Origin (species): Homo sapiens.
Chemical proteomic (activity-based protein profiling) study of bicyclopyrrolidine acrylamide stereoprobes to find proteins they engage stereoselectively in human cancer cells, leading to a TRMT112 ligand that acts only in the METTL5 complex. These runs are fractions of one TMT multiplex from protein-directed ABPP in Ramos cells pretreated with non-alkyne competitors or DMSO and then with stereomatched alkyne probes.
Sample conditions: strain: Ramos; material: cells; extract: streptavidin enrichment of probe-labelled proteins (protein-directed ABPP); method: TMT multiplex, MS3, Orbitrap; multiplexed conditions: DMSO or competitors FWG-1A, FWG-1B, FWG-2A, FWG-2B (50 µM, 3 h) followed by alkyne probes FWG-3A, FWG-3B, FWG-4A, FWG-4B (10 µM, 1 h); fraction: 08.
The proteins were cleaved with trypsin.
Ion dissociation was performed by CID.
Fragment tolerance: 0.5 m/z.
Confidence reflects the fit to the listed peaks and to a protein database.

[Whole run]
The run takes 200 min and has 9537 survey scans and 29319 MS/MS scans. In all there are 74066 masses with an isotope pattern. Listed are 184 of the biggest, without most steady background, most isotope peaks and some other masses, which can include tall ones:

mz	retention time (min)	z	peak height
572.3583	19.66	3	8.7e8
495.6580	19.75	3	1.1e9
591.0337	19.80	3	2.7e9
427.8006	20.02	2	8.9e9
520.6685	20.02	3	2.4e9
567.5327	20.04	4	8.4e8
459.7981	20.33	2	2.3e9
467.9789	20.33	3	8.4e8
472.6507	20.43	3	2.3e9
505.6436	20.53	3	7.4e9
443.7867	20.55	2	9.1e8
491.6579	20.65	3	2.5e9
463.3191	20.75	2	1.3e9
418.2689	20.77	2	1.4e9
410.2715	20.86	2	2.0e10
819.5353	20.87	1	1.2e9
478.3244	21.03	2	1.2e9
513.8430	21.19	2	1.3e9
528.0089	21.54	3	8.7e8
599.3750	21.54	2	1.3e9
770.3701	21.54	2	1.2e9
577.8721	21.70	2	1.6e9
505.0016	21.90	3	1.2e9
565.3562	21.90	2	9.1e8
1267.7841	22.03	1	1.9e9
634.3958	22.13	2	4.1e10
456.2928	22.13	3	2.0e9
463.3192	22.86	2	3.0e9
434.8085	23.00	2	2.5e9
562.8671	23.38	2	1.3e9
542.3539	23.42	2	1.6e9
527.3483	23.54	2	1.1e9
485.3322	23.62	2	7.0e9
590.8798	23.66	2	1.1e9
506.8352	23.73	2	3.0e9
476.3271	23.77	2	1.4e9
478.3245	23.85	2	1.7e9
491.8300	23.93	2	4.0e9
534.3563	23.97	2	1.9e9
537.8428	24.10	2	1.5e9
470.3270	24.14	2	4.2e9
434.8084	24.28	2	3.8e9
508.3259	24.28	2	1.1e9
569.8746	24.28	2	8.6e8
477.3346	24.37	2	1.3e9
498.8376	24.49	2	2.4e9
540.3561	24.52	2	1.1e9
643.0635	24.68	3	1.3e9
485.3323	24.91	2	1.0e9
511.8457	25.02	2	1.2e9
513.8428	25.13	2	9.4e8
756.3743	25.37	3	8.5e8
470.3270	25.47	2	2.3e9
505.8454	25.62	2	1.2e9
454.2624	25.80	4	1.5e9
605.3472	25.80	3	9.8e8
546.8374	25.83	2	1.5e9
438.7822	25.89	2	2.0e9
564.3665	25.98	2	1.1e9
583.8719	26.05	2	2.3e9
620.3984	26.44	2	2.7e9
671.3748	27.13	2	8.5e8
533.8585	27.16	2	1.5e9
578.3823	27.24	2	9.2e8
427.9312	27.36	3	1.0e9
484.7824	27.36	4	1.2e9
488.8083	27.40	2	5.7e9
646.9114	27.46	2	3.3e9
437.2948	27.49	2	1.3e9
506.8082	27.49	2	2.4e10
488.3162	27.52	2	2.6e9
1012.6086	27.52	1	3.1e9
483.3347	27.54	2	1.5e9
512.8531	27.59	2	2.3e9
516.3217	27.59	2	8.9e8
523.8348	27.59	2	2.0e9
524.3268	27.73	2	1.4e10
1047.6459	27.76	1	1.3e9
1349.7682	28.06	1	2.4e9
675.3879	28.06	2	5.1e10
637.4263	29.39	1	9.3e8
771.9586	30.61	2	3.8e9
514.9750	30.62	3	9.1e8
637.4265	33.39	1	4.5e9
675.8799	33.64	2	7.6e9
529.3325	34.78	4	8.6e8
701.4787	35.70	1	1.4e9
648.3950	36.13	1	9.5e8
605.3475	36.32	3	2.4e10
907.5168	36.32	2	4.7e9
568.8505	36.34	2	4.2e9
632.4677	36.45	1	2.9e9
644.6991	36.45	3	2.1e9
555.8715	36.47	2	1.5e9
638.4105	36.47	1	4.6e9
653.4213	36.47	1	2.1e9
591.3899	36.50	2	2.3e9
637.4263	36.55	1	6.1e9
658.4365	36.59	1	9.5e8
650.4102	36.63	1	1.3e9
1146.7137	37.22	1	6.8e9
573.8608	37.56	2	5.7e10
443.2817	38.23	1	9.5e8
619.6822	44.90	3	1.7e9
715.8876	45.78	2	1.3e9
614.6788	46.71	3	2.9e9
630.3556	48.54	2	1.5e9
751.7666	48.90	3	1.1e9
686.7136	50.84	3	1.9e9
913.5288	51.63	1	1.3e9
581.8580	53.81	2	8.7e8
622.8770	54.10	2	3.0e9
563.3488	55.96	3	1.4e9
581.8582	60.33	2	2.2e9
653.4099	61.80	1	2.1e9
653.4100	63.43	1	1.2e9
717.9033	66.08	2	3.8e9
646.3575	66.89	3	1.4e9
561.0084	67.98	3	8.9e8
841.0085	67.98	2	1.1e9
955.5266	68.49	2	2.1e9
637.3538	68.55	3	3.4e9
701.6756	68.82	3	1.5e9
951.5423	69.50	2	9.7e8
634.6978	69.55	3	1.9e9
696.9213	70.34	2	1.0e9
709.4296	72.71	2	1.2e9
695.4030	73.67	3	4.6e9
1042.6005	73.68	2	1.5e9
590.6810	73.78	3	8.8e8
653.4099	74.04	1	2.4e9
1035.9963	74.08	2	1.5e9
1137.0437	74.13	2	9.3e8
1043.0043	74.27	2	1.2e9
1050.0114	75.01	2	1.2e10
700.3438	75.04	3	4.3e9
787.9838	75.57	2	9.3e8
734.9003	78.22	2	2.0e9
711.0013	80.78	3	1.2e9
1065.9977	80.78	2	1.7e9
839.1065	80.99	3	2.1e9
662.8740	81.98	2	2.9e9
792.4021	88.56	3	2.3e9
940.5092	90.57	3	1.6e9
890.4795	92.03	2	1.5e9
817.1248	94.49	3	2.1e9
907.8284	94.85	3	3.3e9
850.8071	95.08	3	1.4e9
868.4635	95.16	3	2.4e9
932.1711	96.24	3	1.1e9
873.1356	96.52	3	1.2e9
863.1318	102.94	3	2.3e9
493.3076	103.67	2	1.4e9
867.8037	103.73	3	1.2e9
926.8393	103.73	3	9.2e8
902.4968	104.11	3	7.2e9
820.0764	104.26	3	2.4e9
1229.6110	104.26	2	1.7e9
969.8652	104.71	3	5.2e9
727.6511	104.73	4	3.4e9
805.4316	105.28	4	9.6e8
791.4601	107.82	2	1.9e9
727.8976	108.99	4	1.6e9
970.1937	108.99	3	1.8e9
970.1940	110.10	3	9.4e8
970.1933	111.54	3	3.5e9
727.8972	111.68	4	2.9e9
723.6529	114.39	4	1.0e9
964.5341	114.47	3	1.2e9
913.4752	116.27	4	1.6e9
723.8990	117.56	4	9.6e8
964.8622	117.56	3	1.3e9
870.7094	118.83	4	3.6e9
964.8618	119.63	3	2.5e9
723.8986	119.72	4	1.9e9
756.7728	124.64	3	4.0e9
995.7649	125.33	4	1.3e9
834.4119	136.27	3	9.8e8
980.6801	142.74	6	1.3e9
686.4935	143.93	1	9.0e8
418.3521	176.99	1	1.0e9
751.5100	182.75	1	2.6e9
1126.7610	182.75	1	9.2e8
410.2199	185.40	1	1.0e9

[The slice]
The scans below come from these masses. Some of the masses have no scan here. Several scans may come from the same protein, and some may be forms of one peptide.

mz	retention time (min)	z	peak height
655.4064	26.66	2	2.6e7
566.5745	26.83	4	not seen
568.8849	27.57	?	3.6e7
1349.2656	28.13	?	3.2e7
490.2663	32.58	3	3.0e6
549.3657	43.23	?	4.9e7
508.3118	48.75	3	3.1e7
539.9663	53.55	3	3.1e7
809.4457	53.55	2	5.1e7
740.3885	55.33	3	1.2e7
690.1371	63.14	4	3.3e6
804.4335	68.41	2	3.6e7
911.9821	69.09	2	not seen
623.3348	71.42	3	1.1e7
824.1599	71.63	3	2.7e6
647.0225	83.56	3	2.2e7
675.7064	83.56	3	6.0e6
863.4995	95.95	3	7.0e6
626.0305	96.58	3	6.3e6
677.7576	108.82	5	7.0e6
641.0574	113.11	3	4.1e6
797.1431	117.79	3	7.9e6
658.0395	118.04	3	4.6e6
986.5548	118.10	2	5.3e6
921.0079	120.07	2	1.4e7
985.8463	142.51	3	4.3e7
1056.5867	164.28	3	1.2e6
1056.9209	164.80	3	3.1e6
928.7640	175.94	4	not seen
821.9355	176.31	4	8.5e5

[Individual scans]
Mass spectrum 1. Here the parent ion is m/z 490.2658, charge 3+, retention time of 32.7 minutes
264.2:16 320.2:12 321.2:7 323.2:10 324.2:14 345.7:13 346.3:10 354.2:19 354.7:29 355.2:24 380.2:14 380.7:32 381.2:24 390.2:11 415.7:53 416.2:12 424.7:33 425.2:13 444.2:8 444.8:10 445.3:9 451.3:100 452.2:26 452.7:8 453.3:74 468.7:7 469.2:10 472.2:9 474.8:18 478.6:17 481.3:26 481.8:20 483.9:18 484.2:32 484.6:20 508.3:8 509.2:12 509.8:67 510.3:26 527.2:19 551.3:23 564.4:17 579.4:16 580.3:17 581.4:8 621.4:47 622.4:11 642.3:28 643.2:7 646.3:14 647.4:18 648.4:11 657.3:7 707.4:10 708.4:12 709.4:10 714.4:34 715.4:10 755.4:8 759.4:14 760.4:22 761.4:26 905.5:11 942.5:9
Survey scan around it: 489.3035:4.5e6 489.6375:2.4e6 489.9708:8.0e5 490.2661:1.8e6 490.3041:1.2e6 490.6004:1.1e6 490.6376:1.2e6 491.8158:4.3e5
What it could be:
1. (tmtpro)-VFYIDHNTR (confidence 98%)
Fragment annotation: 264.2 (y4^2) | 390.2 (y3) | 484.2 (parent-H2O^3) | 527.2 (y4) | 551.3 (b2) | 642.3 (y5) | 643.2 (y5 M+1) | 714.4 (b3) | 715.4 (b3 M+1) | 755.4 (y6) | 942.5 (b5)

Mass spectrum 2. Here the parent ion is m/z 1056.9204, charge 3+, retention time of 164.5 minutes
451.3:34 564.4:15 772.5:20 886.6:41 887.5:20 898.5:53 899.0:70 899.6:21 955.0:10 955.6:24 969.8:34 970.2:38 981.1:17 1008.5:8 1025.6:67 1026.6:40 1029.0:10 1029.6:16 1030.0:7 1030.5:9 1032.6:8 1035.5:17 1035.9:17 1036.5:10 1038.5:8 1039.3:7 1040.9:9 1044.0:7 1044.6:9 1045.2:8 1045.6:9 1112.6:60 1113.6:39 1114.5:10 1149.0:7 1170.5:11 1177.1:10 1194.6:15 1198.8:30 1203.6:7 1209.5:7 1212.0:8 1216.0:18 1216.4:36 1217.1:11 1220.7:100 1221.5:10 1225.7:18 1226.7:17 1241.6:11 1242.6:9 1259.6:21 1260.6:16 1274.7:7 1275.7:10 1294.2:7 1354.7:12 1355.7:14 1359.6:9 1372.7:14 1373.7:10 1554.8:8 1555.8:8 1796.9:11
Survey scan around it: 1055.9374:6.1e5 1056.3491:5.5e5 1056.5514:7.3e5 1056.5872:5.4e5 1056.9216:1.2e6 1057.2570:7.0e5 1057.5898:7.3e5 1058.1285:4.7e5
What it could be:
1. (tmtpro)-LQLLNPEIEAEQILM(ox)SPNSYIK(tmtpro) with an M+1 precursor (confidence 70%)
2. (tmtpro)-LQLLN(deam)PEIEAEQILM(ox)SPNSYIK(tmtpro) (confidence 20%)
The extra dalton could be deamidation or an isotope peak.
Fragment annotation under the best match: 451.3 (y1) | 564.4 (y2) | 772.5 (b4) | 886.6 (b5) | 887.5 (b5 M+1) | 898.5 (b13^2) | 955.0 (b14^2) | 1008.5 (y6-NH3) | 1025.6 (y6) | 1026.6 (y6 M+1) | 1029.0 (y15^2 or b15^2) | 1112.6 (y7 or b7) | 1198.8 (y18^2) | 1221.5 (b19^2) | 1225.7 (b8) | 1226.7 (b8 M+1) | 1241.6 (y8-H2O) | 1259.6 (y8) | 1260.6 (y8 M+1) | 1354.7 (b9) | 1355.7 (y9-NH3) | 1359.6 (b21^2) | 1372.7 (y9) | 1373.7 (y9 M+1) | 1554.8 (b11) | 1555.8 (b11 M+1) | 1796.9 (y13-NH3)

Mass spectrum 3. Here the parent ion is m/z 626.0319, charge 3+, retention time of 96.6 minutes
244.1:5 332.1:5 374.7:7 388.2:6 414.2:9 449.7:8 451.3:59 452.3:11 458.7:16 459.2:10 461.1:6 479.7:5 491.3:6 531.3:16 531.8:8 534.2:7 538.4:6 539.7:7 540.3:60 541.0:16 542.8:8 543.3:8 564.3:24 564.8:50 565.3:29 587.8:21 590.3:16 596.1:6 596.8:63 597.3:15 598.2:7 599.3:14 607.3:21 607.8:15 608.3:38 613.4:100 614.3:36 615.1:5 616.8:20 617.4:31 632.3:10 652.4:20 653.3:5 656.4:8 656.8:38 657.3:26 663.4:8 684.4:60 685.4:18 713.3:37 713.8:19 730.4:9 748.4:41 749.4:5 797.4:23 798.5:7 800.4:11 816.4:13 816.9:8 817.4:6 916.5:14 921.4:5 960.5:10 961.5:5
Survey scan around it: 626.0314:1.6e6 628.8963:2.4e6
What it could be:
1. (tmtpro)-SVVGTPAYLAPEVLR (confidence 99%)
Fragment annotation: 449.7 (b7-H2O^2) | 458.7 (b7^2) | 491.3 (b2) | 531.3 (b8-H2O^2) | 540.3 (b8^2) | 564.8 (y10^2) | 587.8 (b9-H2O^2) | 590.3 (b3) | 596.8 (b9^2) | 613.4 (y5) | 614.3 (y5 M+1) | 632.3 (b10^2) | 684.4 (y6) | 685.4 (y6 M+1) | 730.4 (b5-H2O) | 748.4 (b5) | 749.4 (b5 M+1) | 797.4 (y7) | 798.5 (y7 M+1) | 916.5 (b7) | 960.5 (y8) | 961.5 (y8 M+1)

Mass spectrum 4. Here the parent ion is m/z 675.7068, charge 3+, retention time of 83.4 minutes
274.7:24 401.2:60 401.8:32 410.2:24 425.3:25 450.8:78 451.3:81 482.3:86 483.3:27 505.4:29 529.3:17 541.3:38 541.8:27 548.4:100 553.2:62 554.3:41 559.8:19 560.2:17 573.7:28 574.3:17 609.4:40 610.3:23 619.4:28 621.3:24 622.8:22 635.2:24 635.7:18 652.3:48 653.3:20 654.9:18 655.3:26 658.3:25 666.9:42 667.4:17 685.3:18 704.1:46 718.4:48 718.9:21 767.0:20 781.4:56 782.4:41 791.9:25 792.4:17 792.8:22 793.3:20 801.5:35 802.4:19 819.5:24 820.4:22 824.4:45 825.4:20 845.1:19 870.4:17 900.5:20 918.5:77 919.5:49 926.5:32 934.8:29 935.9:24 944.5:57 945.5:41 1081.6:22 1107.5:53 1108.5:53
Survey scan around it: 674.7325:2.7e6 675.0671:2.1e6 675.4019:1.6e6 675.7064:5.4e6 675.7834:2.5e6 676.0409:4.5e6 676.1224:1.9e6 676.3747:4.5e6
What it could be:
1. (tmtpro)-AVGSVTVYYEVAGHLR (confidence 99%)
Fragment annotation: 425.3 (y3) | 482.3 (y4) | 483.3 (y4 M+1) | 541.3 (b8^2) | 553.2 (y5) | 619.4 (b4) | 622.8 (b9^2) | 652.3 (y6) | 653.3 (y6 M+1) | 704.1 (y12^2) | 718.4 (b5) | 767.0 (y14-H2O^2) | 781.4 (y7) | 819.5 (b6) | 900.5 (b7-H2O) | 918.5 (b7) | 919.5 (b7 M+1) | 926.5 (b15^2) | 944.5 (y8) | 945.5 (y8 M+1) | 1081.6 (b8) | 1107.5 (y9)

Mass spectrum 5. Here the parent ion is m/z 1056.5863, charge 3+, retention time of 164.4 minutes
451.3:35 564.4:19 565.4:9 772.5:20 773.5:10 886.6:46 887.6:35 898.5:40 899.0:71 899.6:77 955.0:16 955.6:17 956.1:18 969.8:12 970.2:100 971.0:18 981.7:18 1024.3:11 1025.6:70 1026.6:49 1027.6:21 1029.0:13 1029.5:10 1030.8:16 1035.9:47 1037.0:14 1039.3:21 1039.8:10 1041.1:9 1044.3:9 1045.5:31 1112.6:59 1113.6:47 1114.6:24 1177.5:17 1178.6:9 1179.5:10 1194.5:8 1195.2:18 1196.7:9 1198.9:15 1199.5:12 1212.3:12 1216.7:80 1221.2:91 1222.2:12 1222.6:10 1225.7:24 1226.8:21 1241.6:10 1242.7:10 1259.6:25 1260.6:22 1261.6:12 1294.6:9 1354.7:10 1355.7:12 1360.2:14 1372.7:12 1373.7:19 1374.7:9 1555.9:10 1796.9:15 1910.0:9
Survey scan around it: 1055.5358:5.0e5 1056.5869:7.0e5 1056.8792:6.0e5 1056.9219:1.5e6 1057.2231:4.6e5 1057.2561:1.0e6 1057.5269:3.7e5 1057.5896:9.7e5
What it could be:
1. (tmtpro)-LQLLNPEIEAEQILM(ox)SPNSYIK(tmtpro) (confidence 90%)
Fragment annotation: 451.3 (y1) | 564.4 (y2) | 565.4 (y2 M+1) | 772.5 (b4) | 773.5 (b4 M+1) | 886.6 (b5) | 899.0 (b13^2) | 955.0 (b14^2) | 1025.6 (y6) | 1026.6 (y6 M+1) | 1029.0 (y15^2 or b15^2) | 1112.6 (y7 or b7) | 1177.5 (b18^2) | 1198.9 (y18^2) | 1212.3 (b19-H2O^2) | 1221.2 (b19^2) | 1225.7 (b8) | 1226.8 (b8 M+1) | 1241.6 (y8-H2O) | 1259.6 (y8) | 1260.6 (y8 M+1) | 1354.7 (b9 or y9-H2O) | 1355.7 (y9-NH3) | 1372.7 (y9) | 1796.9 (y13-NH3)

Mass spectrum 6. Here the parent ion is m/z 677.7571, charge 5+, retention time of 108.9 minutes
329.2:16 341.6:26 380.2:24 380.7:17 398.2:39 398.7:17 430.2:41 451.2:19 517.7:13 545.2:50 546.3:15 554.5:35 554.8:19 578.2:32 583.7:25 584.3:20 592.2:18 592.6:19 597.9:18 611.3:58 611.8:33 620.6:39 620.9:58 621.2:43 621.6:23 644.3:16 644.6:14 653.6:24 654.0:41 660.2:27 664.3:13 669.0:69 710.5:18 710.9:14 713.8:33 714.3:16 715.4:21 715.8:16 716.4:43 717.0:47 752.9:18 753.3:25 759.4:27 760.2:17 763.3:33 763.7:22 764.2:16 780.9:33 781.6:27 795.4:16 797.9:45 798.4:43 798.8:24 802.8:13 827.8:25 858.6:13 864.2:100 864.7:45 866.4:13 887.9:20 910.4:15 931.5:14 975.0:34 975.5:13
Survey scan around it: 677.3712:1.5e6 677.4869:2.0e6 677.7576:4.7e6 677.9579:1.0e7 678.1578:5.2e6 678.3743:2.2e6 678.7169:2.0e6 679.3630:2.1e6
What it could be:
1. (tmtpro)-EREEFLIPIYHQVAVQFADLHDTPGR (confidence 99%)
Fragment annotation: 329.2 (y3) | 430.2 (y4) | 545.2 (y5) | 546.3 (y5 M+1) | 554.8 (b6^2) | 611.3 (b7^2) | 654.0 (b13^3) | 664.3 (y6-H2O) | 713.8 (y13^2) | 763.3 (y14^2) | 795.4 (y7) | 797.9 (b10^2 or y21^3) | 864.2 (b19^3) | 866.4 (b11^2) | 910.4 (y8)

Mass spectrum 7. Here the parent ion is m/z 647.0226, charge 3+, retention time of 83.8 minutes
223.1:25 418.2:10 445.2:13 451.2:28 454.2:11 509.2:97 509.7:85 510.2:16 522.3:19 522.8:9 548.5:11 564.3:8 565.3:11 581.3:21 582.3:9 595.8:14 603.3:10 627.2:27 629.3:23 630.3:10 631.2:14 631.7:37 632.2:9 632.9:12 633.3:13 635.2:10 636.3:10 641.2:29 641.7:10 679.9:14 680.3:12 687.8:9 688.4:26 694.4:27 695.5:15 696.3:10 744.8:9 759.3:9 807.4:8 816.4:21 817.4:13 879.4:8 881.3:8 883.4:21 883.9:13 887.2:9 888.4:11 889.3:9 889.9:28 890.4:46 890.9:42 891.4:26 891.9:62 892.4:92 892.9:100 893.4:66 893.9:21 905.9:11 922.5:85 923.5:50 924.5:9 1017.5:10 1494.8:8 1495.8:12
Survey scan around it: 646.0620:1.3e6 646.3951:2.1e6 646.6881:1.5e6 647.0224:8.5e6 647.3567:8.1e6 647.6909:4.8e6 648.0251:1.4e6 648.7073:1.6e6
What it could be:
1. (tmtpro)-LYLIDLAGSEDNRR (confidence 99%)
Fragment annotation: 223.1 (y3^2) | 418.2 (b1) | 445.2 (y3) | 509.2 (y9^2) | 581.3 (b2) | 641.2 (parent-H2O^3) | 679.9 (y12^2) | 694.4 (b3) | 695.5 (b3 M+1) | 759.3 (y6-NH3) | 807.4 (b4) | 883.4 (b13^2) | 922.5 (b5) | 923.5 (b5 M+1) | 1017.5 (y9) | 1494.8 (b11)

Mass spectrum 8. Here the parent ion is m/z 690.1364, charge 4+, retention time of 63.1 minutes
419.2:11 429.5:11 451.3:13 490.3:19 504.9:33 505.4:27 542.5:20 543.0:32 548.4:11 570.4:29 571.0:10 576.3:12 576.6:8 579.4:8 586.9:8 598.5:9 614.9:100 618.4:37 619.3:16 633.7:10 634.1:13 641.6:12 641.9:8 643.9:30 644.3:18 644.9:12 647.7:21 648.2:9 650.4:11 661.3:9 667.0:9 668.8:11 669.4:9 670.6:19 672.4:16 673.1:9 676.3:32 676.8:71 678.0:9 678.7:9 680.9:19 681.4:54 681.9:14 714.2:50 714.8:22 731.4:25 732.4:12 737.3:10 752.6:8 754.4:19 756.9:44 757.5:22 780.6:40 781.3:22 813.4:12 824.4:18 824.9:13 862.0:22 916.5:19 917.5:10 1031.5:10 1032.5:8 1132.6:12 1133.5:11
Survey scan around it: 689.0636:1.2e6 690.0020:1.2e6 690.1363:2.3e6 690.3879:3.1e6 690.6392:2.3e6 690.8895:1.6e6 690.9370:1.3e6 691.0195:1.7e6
What it could be:
1. (tmtpro)-K(tmtpro)IHNANPELTDGQIQAMLR (confidence 99%)
Fragment annotation: 419.2 (y3) | 490.3 (y4) | 543.0 (b9^3) | 586.9 (b5^2) | 614.9 (b11^3) | 618.4 (y5) | 619.3 (y5 M+1) | 643.9 (b6^2) | 676.8 (b13^3) | 714.2 (b14^3) | 731.4 (y6) | 732.4 (y6 M+1) | 756.9 (b15^3 or b8^2) | 780.6 (b16^3) | 813.4 (b9^2) | 916.5 (y8) | 917.5 (y8 M+1) | 1031.5 (y9) | 1032.5 (y9 M+1) | 1132.6 (y10) | 1133.5 (y10 M+1)

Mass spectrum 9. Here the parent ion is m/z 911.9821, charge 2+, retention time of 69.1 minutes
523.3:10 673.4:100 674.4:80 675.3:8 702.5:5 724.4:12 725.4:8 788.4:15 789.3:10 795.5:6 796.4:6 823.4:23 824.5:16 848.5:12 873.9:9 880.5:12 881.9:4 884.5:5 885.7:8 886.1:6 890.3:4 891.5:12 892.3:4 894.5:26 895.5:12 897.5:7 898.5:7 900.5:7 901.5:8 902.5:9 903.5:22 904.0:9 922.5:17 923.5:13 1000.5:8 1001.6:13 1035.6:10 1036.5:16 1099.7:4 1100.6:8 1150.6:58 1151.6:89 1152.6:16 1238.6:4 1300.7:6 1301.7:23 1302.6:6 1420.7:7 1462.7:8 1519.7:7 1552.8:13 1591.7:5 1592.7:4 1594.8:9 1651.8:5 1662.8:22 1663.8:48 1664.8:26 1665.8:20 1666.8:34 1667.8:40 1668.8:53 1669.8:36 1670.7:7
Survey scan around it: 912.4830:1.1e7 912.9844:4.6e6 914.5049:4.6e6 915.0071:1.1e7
What it could be:
1. (tmtpro)-GGSW(diox)VVIDSSINPR (confidence 40%)
2. none of these (confidence 60%)
Fragment annotation: 673.4 (y6) | 724.4 (b4) | 788.4 (y7) | 795.5 (a5) | 823.4 (b5) | 824.5 (b5 M+1) | 884.5 (y8-NH3) | 894.5 (a6) | 901.5 (y8) | 904.0 (parent-NH3^2) | 922.5 (b6) | 1000.5 (y9) | 1035.6 (b7) | 1099.7 (y10) | 1150.6 (b8) | 1300.7 (y11-NH3) | 1420.7 (b11-NH3)

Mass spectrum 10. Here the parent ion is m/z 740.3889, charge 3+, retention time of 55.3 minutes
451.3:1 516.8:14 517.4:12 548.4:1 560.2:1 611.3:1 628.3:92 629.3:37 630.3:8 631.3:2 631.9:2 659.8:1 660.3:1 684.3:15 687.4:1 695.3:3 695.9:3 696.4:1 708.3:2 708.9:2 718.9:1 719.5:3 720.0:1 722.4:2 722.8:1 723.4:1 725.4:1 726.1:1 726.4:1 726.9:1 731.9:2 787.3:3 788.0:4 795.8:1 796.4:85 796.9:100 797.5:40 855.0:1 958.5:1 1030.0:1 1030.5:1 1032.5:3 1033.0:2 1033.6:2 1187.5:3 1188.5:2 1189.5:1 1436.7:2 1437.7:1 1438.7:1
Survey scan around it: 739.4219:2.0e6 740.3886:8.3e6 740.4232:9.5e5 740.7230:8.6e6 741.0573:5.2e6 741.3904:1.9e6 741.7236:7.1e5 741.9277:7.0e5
What it could be:
1. (tmtpro)-LRPFVDGTAGASDPPC(cam)VR (confidence 90%)
Fragment annotation: 516.8 (b6^2) | 628.3 (y5) | 629.3 (y5 M+1) | 695.3 (b11^2) | 787.3 (b13-H2O^2) | 796.9 (b13^2) | 1032.5 (b6) | 1187.5 (y12) | 1188.5 (y12 M+1)

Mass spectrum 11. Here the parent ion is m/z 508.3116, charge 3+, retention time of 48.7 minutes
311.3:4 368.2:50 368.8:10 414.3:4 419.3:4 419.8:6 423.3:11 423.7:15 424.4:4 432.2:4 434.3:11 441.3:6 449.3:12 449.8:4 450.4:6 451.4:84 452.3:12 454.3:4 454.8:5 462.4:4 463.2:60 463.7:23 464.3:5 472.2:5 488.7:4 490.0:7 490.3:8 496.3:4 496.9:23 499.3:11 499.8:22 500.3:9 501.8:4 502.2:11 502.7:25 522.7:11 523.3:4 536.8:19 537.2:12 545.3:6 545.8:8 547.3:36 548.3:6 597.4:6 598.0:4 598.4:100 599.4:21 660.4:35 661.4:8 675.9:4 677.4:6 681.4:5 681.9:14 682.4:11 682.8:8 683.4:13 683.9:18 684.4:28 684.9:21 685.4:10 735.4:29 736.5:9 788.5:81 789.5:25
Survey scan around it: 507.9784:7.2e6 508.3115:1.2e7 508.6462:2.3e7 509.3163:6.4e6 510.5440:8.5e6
What it could be:
1. (tmtpro)-EIIQHFK(tmtpro) (confidence 99%)
Fragment annotation: 368.2 (y3^2) | 432.2 (y4^2) | 434.3 (b1) | 451.4 (y1) | 452.3 (y1 M+1) | 463.2 (b5^2) | 545.8 (y6^2) | 547.3 (b2) | 548.3 (b2 M+1) | 598.4 (y2) | 599.4 (y2 M+1) | 660.4 (b3) | 661.4 (b3 M+1) | 735.4 (y3) | 736.5 (y3 M+1) | 788.5 (b4) | 789.5 (b4 M+1)

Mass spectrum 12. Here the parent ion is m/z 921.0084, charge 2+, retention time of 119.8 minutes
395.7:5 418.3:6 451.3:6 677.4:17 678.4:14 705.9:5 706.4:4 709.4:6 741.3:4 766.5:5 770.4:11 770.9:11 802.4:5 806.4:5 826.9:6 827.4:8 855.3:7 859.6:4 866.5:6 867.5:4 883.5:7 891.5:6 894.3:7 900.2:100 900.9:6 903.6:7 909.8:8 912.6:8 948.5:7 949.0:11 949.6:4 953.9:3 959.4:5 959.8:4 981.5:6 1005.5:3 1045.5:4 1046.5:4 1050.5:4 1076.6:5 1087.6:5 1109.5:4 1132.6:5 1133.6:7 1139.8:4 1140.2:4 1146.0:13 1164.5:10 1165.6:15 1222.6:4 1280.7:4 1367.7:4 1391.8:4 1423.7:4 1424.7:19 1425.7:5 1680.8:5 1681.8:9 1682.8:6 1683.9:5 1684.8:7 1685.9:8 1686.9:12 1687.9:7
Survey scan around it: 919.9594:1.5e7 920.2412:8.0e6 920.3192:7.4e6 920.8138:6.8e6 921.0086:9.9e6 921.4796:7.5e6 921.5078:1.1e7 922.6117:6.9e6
What it could be:
1. (tmtpro)-IGSFGPGEDLLYLR (confidence 90%)
Fragment annotation: 418.3 (b1) | 451.3 (y3) | 677.4 (y5) | 709.4 (b4) | 766.5 (b5) | 1132.6 (y10) | 1164.5 (b9) | 1423.7 (y13)

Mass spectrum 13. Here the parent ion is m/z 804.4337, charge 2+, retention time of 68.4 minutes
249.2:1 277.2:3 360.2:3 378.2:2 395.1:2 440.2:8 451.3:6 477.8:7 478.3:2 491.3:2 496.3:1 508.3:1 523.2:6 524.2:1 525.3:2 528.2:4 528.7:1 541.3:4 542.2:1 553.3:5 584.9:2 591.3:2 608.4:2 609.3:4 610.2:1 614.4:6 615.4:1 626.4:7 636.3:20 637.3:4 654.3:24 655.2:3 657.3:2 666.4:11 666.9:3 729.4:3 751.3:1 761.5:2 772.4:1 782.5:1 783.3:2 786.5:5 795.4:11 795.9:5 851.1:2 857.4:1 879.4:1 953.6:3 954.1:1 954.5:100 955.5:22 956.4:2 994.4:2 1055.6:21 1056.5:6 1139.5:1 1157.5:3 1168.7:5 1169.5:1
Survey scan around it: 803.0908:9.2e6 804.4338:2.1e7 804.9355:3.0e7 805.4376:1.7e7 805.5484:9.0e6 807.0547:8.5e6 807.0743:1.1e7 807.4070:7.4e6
What it could be:
1. YLYLTPQDYK(tmtpro) (confidence 99%)
Fragment annotation: 277.2 (b2) | 440.2 (b3) | 451.3 (y1) | 477.8 (y5^2) | 525.3 (a4) | 528.2 (y6^2) | 553.3 (b4) | 614.4 (y2) | 615.4 (y2 M+1) | 626.4 (a5) | 636.3 (b5-H2O) | 654.3 (b5) | 655.2 (b5 M+1) | 666.4 (y8^2) | 729.4 (y3) | 751.3 (b6) | 795.4 (parent-H2O^2) | 857.4 (y4) | 879.4 (b7) | 954.5 (y5) | 955.5 (y5 M+1) | 994.4 (b8) | 1055.6 (y6) | 1056.5 (y6 M+1) | 1157.5 (b9) | 1168.7 (y7) | 1169.5 (y7 M+1)

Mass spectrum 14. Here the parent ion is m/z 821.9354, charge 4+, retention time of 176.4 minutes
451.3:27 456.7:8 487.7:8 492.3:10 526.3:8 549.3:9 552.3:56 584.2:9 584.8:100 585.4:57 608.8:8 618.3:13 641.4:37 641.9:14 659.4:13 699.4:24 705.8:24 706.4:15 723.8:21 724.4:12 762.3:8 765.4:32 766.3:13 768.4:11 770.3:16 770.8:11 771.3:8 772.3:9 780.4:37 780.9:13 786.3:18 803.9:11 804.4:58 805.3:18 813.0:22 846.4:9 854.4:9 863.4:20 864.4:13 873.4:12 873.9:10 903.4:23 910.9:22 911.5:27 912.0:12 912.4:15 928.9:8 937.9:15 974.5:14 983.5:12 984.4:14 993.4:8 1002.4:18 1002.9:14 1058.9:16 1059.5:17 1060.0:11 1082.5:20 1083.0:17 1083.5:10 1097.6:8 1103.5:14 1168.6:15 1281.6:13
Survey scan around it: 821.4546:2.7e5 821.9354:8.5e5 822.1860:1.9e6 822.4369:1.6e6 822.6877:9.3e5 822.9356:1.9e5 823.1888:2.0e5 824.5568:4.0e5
What it could be:
1. (tmtpro)-ELAFFANALEEVSIETIEAGFM(ox)TK(tmtpro) (confidence 99%)
Fragment annotation: 451.3 (y1) | 487.7 (y6^2) | 552.3 (y2) | 584.8 (b8^2) | 608.8 (y8^2) | 618.3 (b3) | 641.4 (b9^2) | 659.4 (y9^2) | 699.4 (y3) | 723.8 (y10^2) | 765.4 (b4) | 766.3 (b4 M+1) | 780.4 (y11^2) | 846.4 (y4) | 863.4 (b13^2) | 873.4 (y13^2) | 903.4 (y5) | 928.9 (y14-H2O^2) | 937.9 (y14^2) | 974.5 (y6) | 983.5 (b6) | 984.4 (b15^2) | 1002.4 (y15^2) | 1058.9 (y16^2) | 1097.6 (b7) | 1103.5 (y7) | 1168.6 (b8) | 1281.6 (b9)

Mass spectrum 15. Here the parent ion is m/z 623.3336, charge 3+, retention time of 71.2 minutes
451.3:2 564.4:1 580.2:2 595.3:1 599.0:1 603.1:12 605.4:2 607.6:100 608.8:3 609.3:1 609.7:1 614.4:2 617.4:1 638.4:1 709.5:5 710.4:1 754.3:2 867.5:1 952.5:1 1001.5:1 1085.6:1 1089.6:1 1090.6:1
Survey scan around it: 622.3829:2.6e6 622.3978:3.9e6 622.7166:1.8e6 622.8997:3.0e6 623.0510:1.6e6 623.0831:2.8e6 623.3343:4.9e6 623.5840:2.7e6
What it could be:
1. (tmtpro)-GYIAYELNSLQHR (confidence 85%)
2. none of these (confidence 15%)
Fragment annotation: 709.5 (b4) | 710.4 (b4 M+1) | 867.5 (y7) | 1001.5 (b6)

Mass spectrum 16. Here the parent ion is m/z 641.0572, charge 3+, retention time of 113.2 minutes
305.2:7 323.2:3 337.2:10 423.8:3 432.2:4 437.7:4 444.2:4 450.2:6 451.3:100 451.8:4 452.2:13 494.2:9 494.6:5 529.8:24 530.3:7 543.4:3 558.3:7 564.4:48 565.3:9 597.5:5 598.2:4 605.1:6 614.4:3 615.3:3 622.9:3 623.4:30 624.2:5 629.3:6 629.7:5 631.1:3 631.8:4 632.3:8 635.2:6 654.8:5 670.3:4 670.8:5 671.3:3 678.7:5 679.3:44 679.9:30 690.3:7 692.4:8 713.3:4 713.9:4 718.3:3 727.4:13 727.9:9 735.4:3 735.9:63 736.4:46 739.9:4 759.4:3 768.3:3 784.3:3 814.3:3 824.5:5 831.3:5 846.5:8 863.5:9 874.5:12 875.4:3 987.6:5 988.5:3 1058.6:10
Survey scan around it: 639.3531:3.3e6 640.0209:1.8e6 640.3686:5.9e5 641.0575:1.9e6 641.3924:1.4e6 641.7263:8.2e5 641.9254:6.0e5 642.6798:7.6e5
What it could be:
1. (tmtpro)-LEVLDLAGNQLK(tmtpro) (confidence 99%)
Fragment annotation: 451.3 (y1) | 494.2 (b6^2) | 529.8 (b7^2) | 558.3 (b8^2) | 564.4 (y2) | 565.3 (y2 M+1) | 679.3 (b10^2) | 692.4 (y3) | 727.4 (b11-H2O^2 or b11-NH3^2) | 735.9 (b11^2) | 759.4 (b4) | 846.5 (y5-NH3 or a5) | 863.5 (y5) | 874.5 (b5) | 875.4 (b5 M+1) | 987.6 (b6) | 988.5 (b6 M+1) | 1058.6 (b7)

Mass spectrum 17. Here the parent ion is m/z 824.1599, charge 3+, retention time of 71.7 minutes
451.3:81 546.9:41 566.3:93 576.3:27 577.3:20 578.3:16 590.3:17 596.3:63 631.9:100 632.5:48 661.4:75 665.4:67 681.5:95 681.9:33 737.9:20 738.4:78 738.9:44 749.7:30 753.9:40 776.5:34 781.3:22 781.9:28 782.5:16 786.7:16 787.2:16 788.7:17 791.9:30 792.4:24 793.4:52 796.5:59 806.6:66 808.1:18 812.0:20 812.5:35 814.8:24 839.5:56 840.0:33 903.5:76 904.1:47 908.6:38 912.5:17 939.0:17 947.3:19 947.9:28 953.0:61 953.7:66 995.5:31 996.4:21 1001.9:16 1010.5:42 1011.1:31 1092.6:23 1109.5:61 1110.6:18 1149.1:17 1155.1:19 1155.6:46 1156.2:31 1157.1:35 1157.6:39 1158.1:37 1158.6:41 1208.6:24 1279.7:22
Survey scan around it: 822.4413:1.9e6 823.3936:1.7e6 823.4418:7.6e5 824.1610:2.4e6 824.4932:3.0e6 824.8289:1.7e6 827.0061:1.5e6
What it could be: none found

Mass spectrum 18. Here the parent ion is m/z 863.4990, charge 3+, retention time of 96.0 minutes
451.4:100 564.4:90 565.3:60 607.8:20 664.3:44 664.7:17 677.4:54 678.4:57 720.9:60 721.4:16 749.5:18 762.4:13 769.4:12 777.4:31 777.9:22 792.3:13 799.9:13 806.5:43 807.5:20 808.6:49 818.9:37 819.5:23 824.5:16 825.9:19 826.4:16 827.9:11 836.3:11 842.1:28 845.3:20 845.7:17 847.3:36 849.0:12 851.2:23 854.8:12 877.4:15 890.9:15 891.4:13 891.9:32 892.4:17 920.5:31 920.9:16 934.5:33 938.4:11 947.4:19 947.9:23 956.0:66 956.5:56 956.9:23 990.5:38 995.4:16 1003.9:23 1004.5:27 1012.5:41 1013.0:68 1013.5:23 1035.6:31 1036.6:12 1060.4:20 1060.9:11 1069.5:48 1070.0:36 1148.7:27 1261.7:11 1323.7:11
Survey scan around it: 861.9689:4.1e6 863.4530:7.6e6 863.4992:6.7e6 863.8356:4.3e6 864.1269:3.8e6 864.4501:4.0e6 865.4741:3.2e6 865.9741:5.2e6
What it could be:
1. (tmtpro)-TIQVEN(deam)SHLILTGAGALNK(tmtpro) (confidence 65%)
2. (tmtpro)-TIQ(deam)VENSHLILTGAGALNK(tmtpro) (confidence 30%)
Localization is not certain.
Fragment annotation under the best match: 451.4 (y1) | 565.3 (y2) | 607.8 (b8^2) | 664.3 (b9^2) | 678.4 (y3) | 720.9 (b10^2) | 749.5 (y4) | 777.4 (b11^2) | 799.9 (y13^2) | 806.5 (y5) | 807.5 (y5 M+1) | 827.9 (b12^2) | 877.4 (y6) | 891.9 (b14^2) | 920.5 (b15^2) | 934.5 (y7) | 956.0 (b16^2) | 990.5 (b6) | 1013.0 (b17^2) | 1035.6 (y8) | 1036.6 (y8 M+1) | 1069.5 (b18^2) | 1148.7 (y9) | 1261.7 (y10)

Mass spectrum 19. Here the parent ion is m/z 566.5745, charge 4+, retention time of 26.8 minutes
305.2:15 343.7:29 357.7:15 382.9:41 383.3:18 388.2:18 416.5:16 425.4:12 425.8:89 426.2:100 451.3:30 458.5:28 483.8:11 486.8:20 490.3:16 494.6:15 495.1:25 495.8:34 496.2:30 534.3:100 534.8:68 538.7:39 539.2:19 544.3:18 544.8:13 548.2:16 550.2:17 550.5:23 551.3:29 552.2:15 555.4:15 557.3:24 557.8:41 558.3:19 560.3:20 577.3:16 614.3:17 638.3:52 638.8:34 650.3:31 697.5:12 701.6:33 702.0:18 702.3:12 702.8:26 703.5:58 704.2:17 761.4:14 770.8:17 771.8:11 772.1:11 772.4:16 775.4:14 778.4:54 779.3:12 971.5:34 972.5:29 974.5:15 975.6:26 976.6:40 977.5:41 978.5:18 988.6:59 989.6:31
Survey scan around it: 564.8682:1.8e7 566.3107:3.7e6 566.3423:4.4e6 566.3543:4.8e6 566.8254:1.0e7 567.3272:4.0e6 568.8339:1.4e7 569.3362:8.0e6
What it could be:
1. (tmtpro)-GQSHK(tmtpro)EPIQVQTFR (confidence 99%)
Fragment annotation: 357.7 (b4^2) | 490.3 (b2) | 495.1 (y8^2) | 551.3 (y4) | 560.3 (b3-NH3) | 577.3 (b3) | 638.3 (b6^2) | 650.3 (y5) | 761.4 (y6-NH3) | 775.4 (y10^2) | 778.4 (y6) | 779.3 (y6 M+1) | 971.5 (b12^2) | 988.6 (y8) | 989.6 (y8 M+1)

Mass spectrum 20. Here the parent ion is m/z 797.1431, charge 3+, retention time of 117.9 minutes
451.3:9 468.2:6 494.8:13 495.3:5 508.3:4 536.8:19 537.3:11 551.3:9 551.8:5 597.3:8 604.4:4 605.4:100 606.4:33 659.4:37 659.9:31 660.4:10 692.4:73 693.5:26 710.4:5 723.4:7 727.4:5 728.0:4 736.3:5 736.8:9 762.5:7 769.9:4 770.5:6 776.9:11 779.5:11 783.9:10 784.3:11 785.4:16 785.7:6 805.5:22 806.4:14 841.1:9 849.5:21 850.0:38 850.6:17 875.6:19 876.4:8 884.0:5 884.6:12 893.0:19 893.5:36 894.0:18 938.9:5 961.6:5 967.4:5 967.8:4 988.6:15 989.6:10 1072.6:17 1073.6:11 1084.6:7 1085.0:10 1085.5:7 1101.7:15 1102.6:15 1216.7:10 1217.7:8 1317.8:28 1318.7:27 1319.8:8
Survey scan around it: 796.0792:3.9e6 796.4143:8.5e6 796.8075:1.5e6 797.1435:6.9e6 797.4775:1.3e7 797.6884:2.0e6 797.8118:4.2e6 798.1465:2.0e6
What it could be:
1. (tmtpro)-ETQVILLDTPGIISPGK(tmtpro) (confidence 99%)
Fragment annotation: 451.3 (y1) | 508.3 (y2) | 536.8 (y8^2) | 605.4 (y3) | 606.4 (y3 M+1) | 659.4 (b9^2) | 692.4 (y4) | 693.5 (y4 M+1) | 727.4 (b11-H2O^2) | 736.8 (b11^2) | 762.5 (b4) | 805.5 (y5) | 806.4 (y5 M+1) | 850.0 (b13^2) | 875.6 (b5) | 876.4 (b5 M+1) | 884.0 (b14-H2O^2) | 893.5 (b14^2) | 988.6 (b6) | 989.6 (b6 M+1) | 1072.6 (y8) | 1073.6 (y8 M+1) | 1084.6 (b7-NH3) | 1101.7 (b7) | 1216.7 (b8) | 1217.7 (b8 M+1) | 1317.8 (b9) | 1318.7 (b9 M+1)

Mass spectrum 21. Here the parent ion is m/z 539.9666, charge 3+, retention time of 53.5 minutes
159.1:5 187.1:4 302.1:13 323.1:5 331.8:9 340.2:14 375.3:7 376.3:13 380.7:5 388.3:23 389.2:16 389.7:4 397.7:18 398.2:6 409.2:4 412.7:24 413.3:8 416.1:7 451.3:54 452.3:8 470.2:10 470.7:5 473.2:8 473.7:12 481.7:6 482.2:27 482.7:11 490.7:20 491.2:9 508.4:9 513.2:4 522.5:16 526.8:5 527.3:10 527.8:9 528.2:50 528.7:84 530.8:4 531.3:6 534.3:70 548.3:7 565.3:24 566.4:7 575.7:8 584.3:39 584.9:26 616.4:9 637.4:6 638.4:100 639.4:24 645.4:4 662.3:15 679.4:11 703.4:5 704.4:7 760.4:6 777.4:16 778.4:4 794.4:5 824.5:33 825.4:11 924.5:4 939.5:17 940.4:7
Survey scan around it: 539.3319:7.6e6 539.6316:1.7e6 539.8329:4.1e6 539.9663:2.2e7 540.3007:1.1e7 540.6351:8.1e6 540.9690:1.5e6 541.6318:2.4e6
What it could be:
1. (tmtpro)-AYVWDNNK(tmtpro) (confidence 99%)
Fragment annotation: 159.1 (immonium W) | 340.2 (y3^2) | 376.3 (b1) | 397.7 (y4^2) | 412.7 (b4^2) | 451.3 (y1) | 452.3 (y1 M+1) | 470.2 (b5^2) | 481.7 (y5-H2O^2) | 490.7 (y5^2) | 527.3 (b6^2) | 531.3 (y6-H2O^2) | 534.3 (parent-H2O^3) | 548.3 (y2-NH3) | 565.3 (y2) | 566.4 (y2 M+1) | 584.3 (b7^2) | 638.4 (b3) | 639.4 (b3 M+1) | 662.3 (y3-NH3) | 679.4 (y3) | 777.4 (y4-NH3) | 778.4 (y4-NH3 M+1) | 794.4 (y4) | 824.5 (b4) | 825.4 (b4 M+1) | 939.5 (b5) | 940.4 (b5 M+1)

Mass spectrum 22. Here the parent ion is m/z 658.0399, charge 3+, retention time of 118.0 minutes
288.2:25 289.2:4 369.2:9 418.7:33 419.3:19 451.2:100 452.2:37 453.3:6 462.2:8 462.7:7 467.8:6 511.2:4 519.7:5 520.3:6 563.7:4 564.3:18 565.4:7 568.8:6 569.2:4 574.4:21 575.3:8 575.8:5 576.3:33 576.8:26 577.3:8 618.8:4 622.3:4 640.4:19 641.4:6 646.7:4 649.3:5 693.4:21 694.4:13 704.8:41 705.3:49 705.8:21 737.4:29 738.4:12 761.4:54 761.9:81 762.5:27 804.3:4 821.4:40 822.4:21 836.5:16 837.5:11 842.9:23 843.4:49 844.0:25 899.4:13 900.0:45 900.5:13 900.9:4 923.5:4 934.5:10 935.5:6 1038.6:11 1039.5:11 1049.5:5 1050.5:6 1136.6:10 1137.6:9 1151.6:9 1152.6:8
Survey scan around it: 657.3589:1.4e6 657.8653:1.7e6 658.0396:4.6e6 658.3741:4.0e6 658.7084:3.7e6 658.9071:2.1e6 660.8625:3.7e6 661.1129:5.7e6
What it could be:
1. (tmtpro)-AVVYVSDIQELYIR (confidence 99%)
Fragment annotation: 288.2 (y2) | 369.2 (b4^2) | 418.7 (b5^2) | 451.2 (y3) | 452.2 (y3 M+1) | 467.8 (y7^2) | 519.7 (b7^2) | 564.3 (y4) | 565.4 (y4 M+1) | 568.8 (y9^2) | 574.4 (b3) | 575.3 (b3 M+1) | 576.3 (b8^2) | 618.8 (y10^2) | 640.4 (b9^2) | 693.4 (y5) | 705.3 (b10^2) | 737.4 (b4) | 738.4 (b4 M+1) | 761.9 (b11^2) | 804.3 (y6-NH3) | 821.4 (y6) | 822.4 (y6 M+1) | 836.5 (b5) | 843.4 (b12^2) | 900.0 (b13^2) | 923.5 (b6) | 934.5 (y7) | 935.5 (y7 M+1) | 1038.6 (b7) | 1049.5 (y8) | 1136.6 (y9) | 1137.6 (y9 M+1) | 1151.6 (b8)

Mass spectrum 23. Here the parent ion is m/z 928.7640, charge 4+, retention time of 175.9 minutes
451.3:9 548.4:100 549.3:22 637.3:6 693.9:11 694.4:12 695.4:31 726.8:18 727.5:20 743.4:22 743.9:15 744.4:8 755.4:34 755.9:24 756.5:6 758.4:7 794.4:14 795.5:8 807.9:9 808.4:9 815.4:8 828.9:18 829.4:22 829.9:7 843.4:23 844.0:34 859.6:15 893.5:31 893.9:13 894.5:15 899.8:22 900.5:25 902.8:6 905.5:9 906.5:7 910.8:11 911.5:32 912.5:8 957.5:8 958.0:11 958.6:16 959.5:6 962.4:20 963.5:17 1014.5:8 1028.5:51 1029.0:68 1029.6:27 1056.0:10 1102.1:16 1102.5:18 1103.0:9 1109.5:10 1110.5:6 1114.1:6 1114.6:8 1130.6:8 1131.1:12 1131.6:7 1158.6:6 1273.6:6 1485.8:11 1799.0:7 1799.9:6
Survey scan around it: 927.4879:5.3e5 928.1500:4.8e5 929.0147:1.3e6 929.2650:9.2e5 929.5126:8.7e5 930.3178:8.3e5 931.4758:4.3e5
What it could be:
1. (tmtpro)-GLIDGVVEADLVEALQEFGPISYVVVM(ox)PK(tmtpro) (confidence 99%)
Fragment annotation: 451.3 (y1) | 548.4 (y2) | 549.3 (y2 M+1) | 695.4 (y3) | 726.8 (y10^2) | 755.4 (y11^2) | 794.4 (y4) | 795.5 (y4 M+1) | 828.9 (y12^2) | 843.4 (b14^2) | 859.6 (b6) | 893.5 (y5) | 900.5 (b15^2) | 958.0 (y14^2) | 958.6 (b7) | 959.5 (b7 M+1) | 1014.5 (y15^2) | 1029.0 (b17^2) | 1102.5 (b18^2) | 1114.1 (y17^2) | 1131.1 (b19^2) | 1158.6 (b9) | 1273.6 (b10) | 1485.8 (b12) | 1799.0 (b15) | 1799.9 (b15 M+1)

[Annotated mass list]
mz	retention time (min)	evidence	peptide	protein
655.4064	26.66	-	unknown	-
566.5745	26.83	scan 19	(tmtpro)-GQSHK(tmtpro)EPIQVQTFR	WWC3
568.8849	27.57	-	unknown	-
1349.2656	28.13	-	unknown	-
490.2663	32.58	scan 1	(tmtpro)-VFYIDHNTR	WWC3 (or a close relative)
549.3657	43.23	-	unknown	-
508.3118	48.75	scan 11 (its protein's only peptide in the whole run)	(tmtpro)-EIIQHFK(tmtpro)	FTSJ1 (rests on one peptide)
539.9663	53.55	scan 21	(tmtpro)-AYVWDNNK(tmtpro)	ACACA
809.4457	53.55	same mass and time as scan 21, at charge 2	(tmtpro)-AYVWDNNK(tmtpro)	ACACA
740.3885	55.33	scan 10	(tmtpro)-LRPFVDGTAGASDPPC(cam)VR	KIF22
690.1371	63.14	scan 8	(tmtpro)-K(tmtpro)IHNANPELTDGQIQAMLR	ACACA
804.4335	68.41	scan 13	YLYLTPQDYK(tmtpro)	ACACA
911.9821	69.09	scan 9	(tmtpro)-GGSW(diox)VVIDSSINPR (only a guess)	ACACA, if the peptide is right
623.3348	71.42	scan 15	(tmtpro)-GYIAYELNSLQHR	ACACB
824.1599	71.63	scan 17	unknown	-
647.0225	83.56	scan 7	(tmtpro)-LYLIDLAGSEDNRR	KIF22
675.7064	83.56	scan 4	(tmtpro)-AVGSVTVYYEVAGHLR	NUP210
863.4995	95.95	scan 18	(tmtpro)-TIQVEN(deam)SHLILTGAGALNK(tmtpro) (site uncertain)	ACACA
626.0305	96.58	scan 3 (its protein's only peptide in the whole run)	(tmtpro)-SVVGTPAYLAPEVLR	PRKD3 (or a close relative) (rests on one peptide)
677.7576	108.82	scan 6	(tmtpro)-EREEFLIPIYHQVAVQFADLHDTPGR	ACACA
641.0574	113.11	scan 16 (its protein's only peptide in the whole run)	(tmtpro)-LEVLDLAGNQLK(tmtpro)	TLR9 (rests on one peptide)
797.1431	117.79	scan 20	(tmtpro)-ETQVILLDTPGIISPGK(tmtpro)	ERAL1
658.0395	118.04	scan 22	(tmtpro)-AVVYVSDIQELYIR	NUP210
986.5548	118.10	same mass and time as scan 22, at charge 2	(tmtpro)-AVVYVSDIQELYIR	NUP210
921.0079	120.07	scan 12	(tmtpro)-IGSFGPGEDLLYLR	ACACB
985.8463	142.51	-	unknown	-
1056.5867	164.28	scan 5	(tmtpro)-LQLLNPEIEAEQILM(ox)SPNSYIK(tmtpro)	NUP210
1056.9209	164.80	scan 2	(tmtpro)-LQLLNPEIEAEQILM(ox)SPNSYIK(tmtpro) with an M+1 precursor (uncertain)	NUP210
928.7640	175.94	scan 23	(tmtpro)-GLIDGVVEADLVEALQEFGPISYVVVM(ox)PK(tmtpro)	HNRNPL
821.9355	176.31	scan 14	(tmtpro)-ELAFFANALEEVSIETIEAGFM(ox)TK(tmtpro)	IDH1

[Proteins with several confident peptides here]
- Scans 1 and 19: 2 peptides of Protein WWC3 (WWC3, Q9ULE0). These scans cover residues 75-83 and 1182-1195 of its 1216 residues. 1 of the peptides could also come from a close relative.
- Scans 2, 4, 5 and 22: 3 peptides of Nuclear pore membrane glycoprotein 210 (NUP210, Q8TEM1). These scans cover residues 971-984, 1286-1307 and 1529-1544 of its 1887 residues.
- Scans 6, 8, 13, 18 and 21: 5 peptides of Acetyl-CoA carboxylase 1 (ACACA, Q13085). These scans cover residues 1750-1759, 1838-1856, 2170-2195, 2231-2249 and 2261-2268 of its 2346 residues. Scan 9 may belong here too.
- Scans 7 and 10: 2 peptides of Kinesin-like protein KIF22 (KIF22, Q14807). These scans cover residues 50-67 and 270-283 of its 665 residues.
- Scans 12 and 15: 2 peptides of Acetyl-CoA carboxylase 2 (ACACB, O00763). These scans cover residues 1300-1312 and 1799-1812 of its 2458 residues.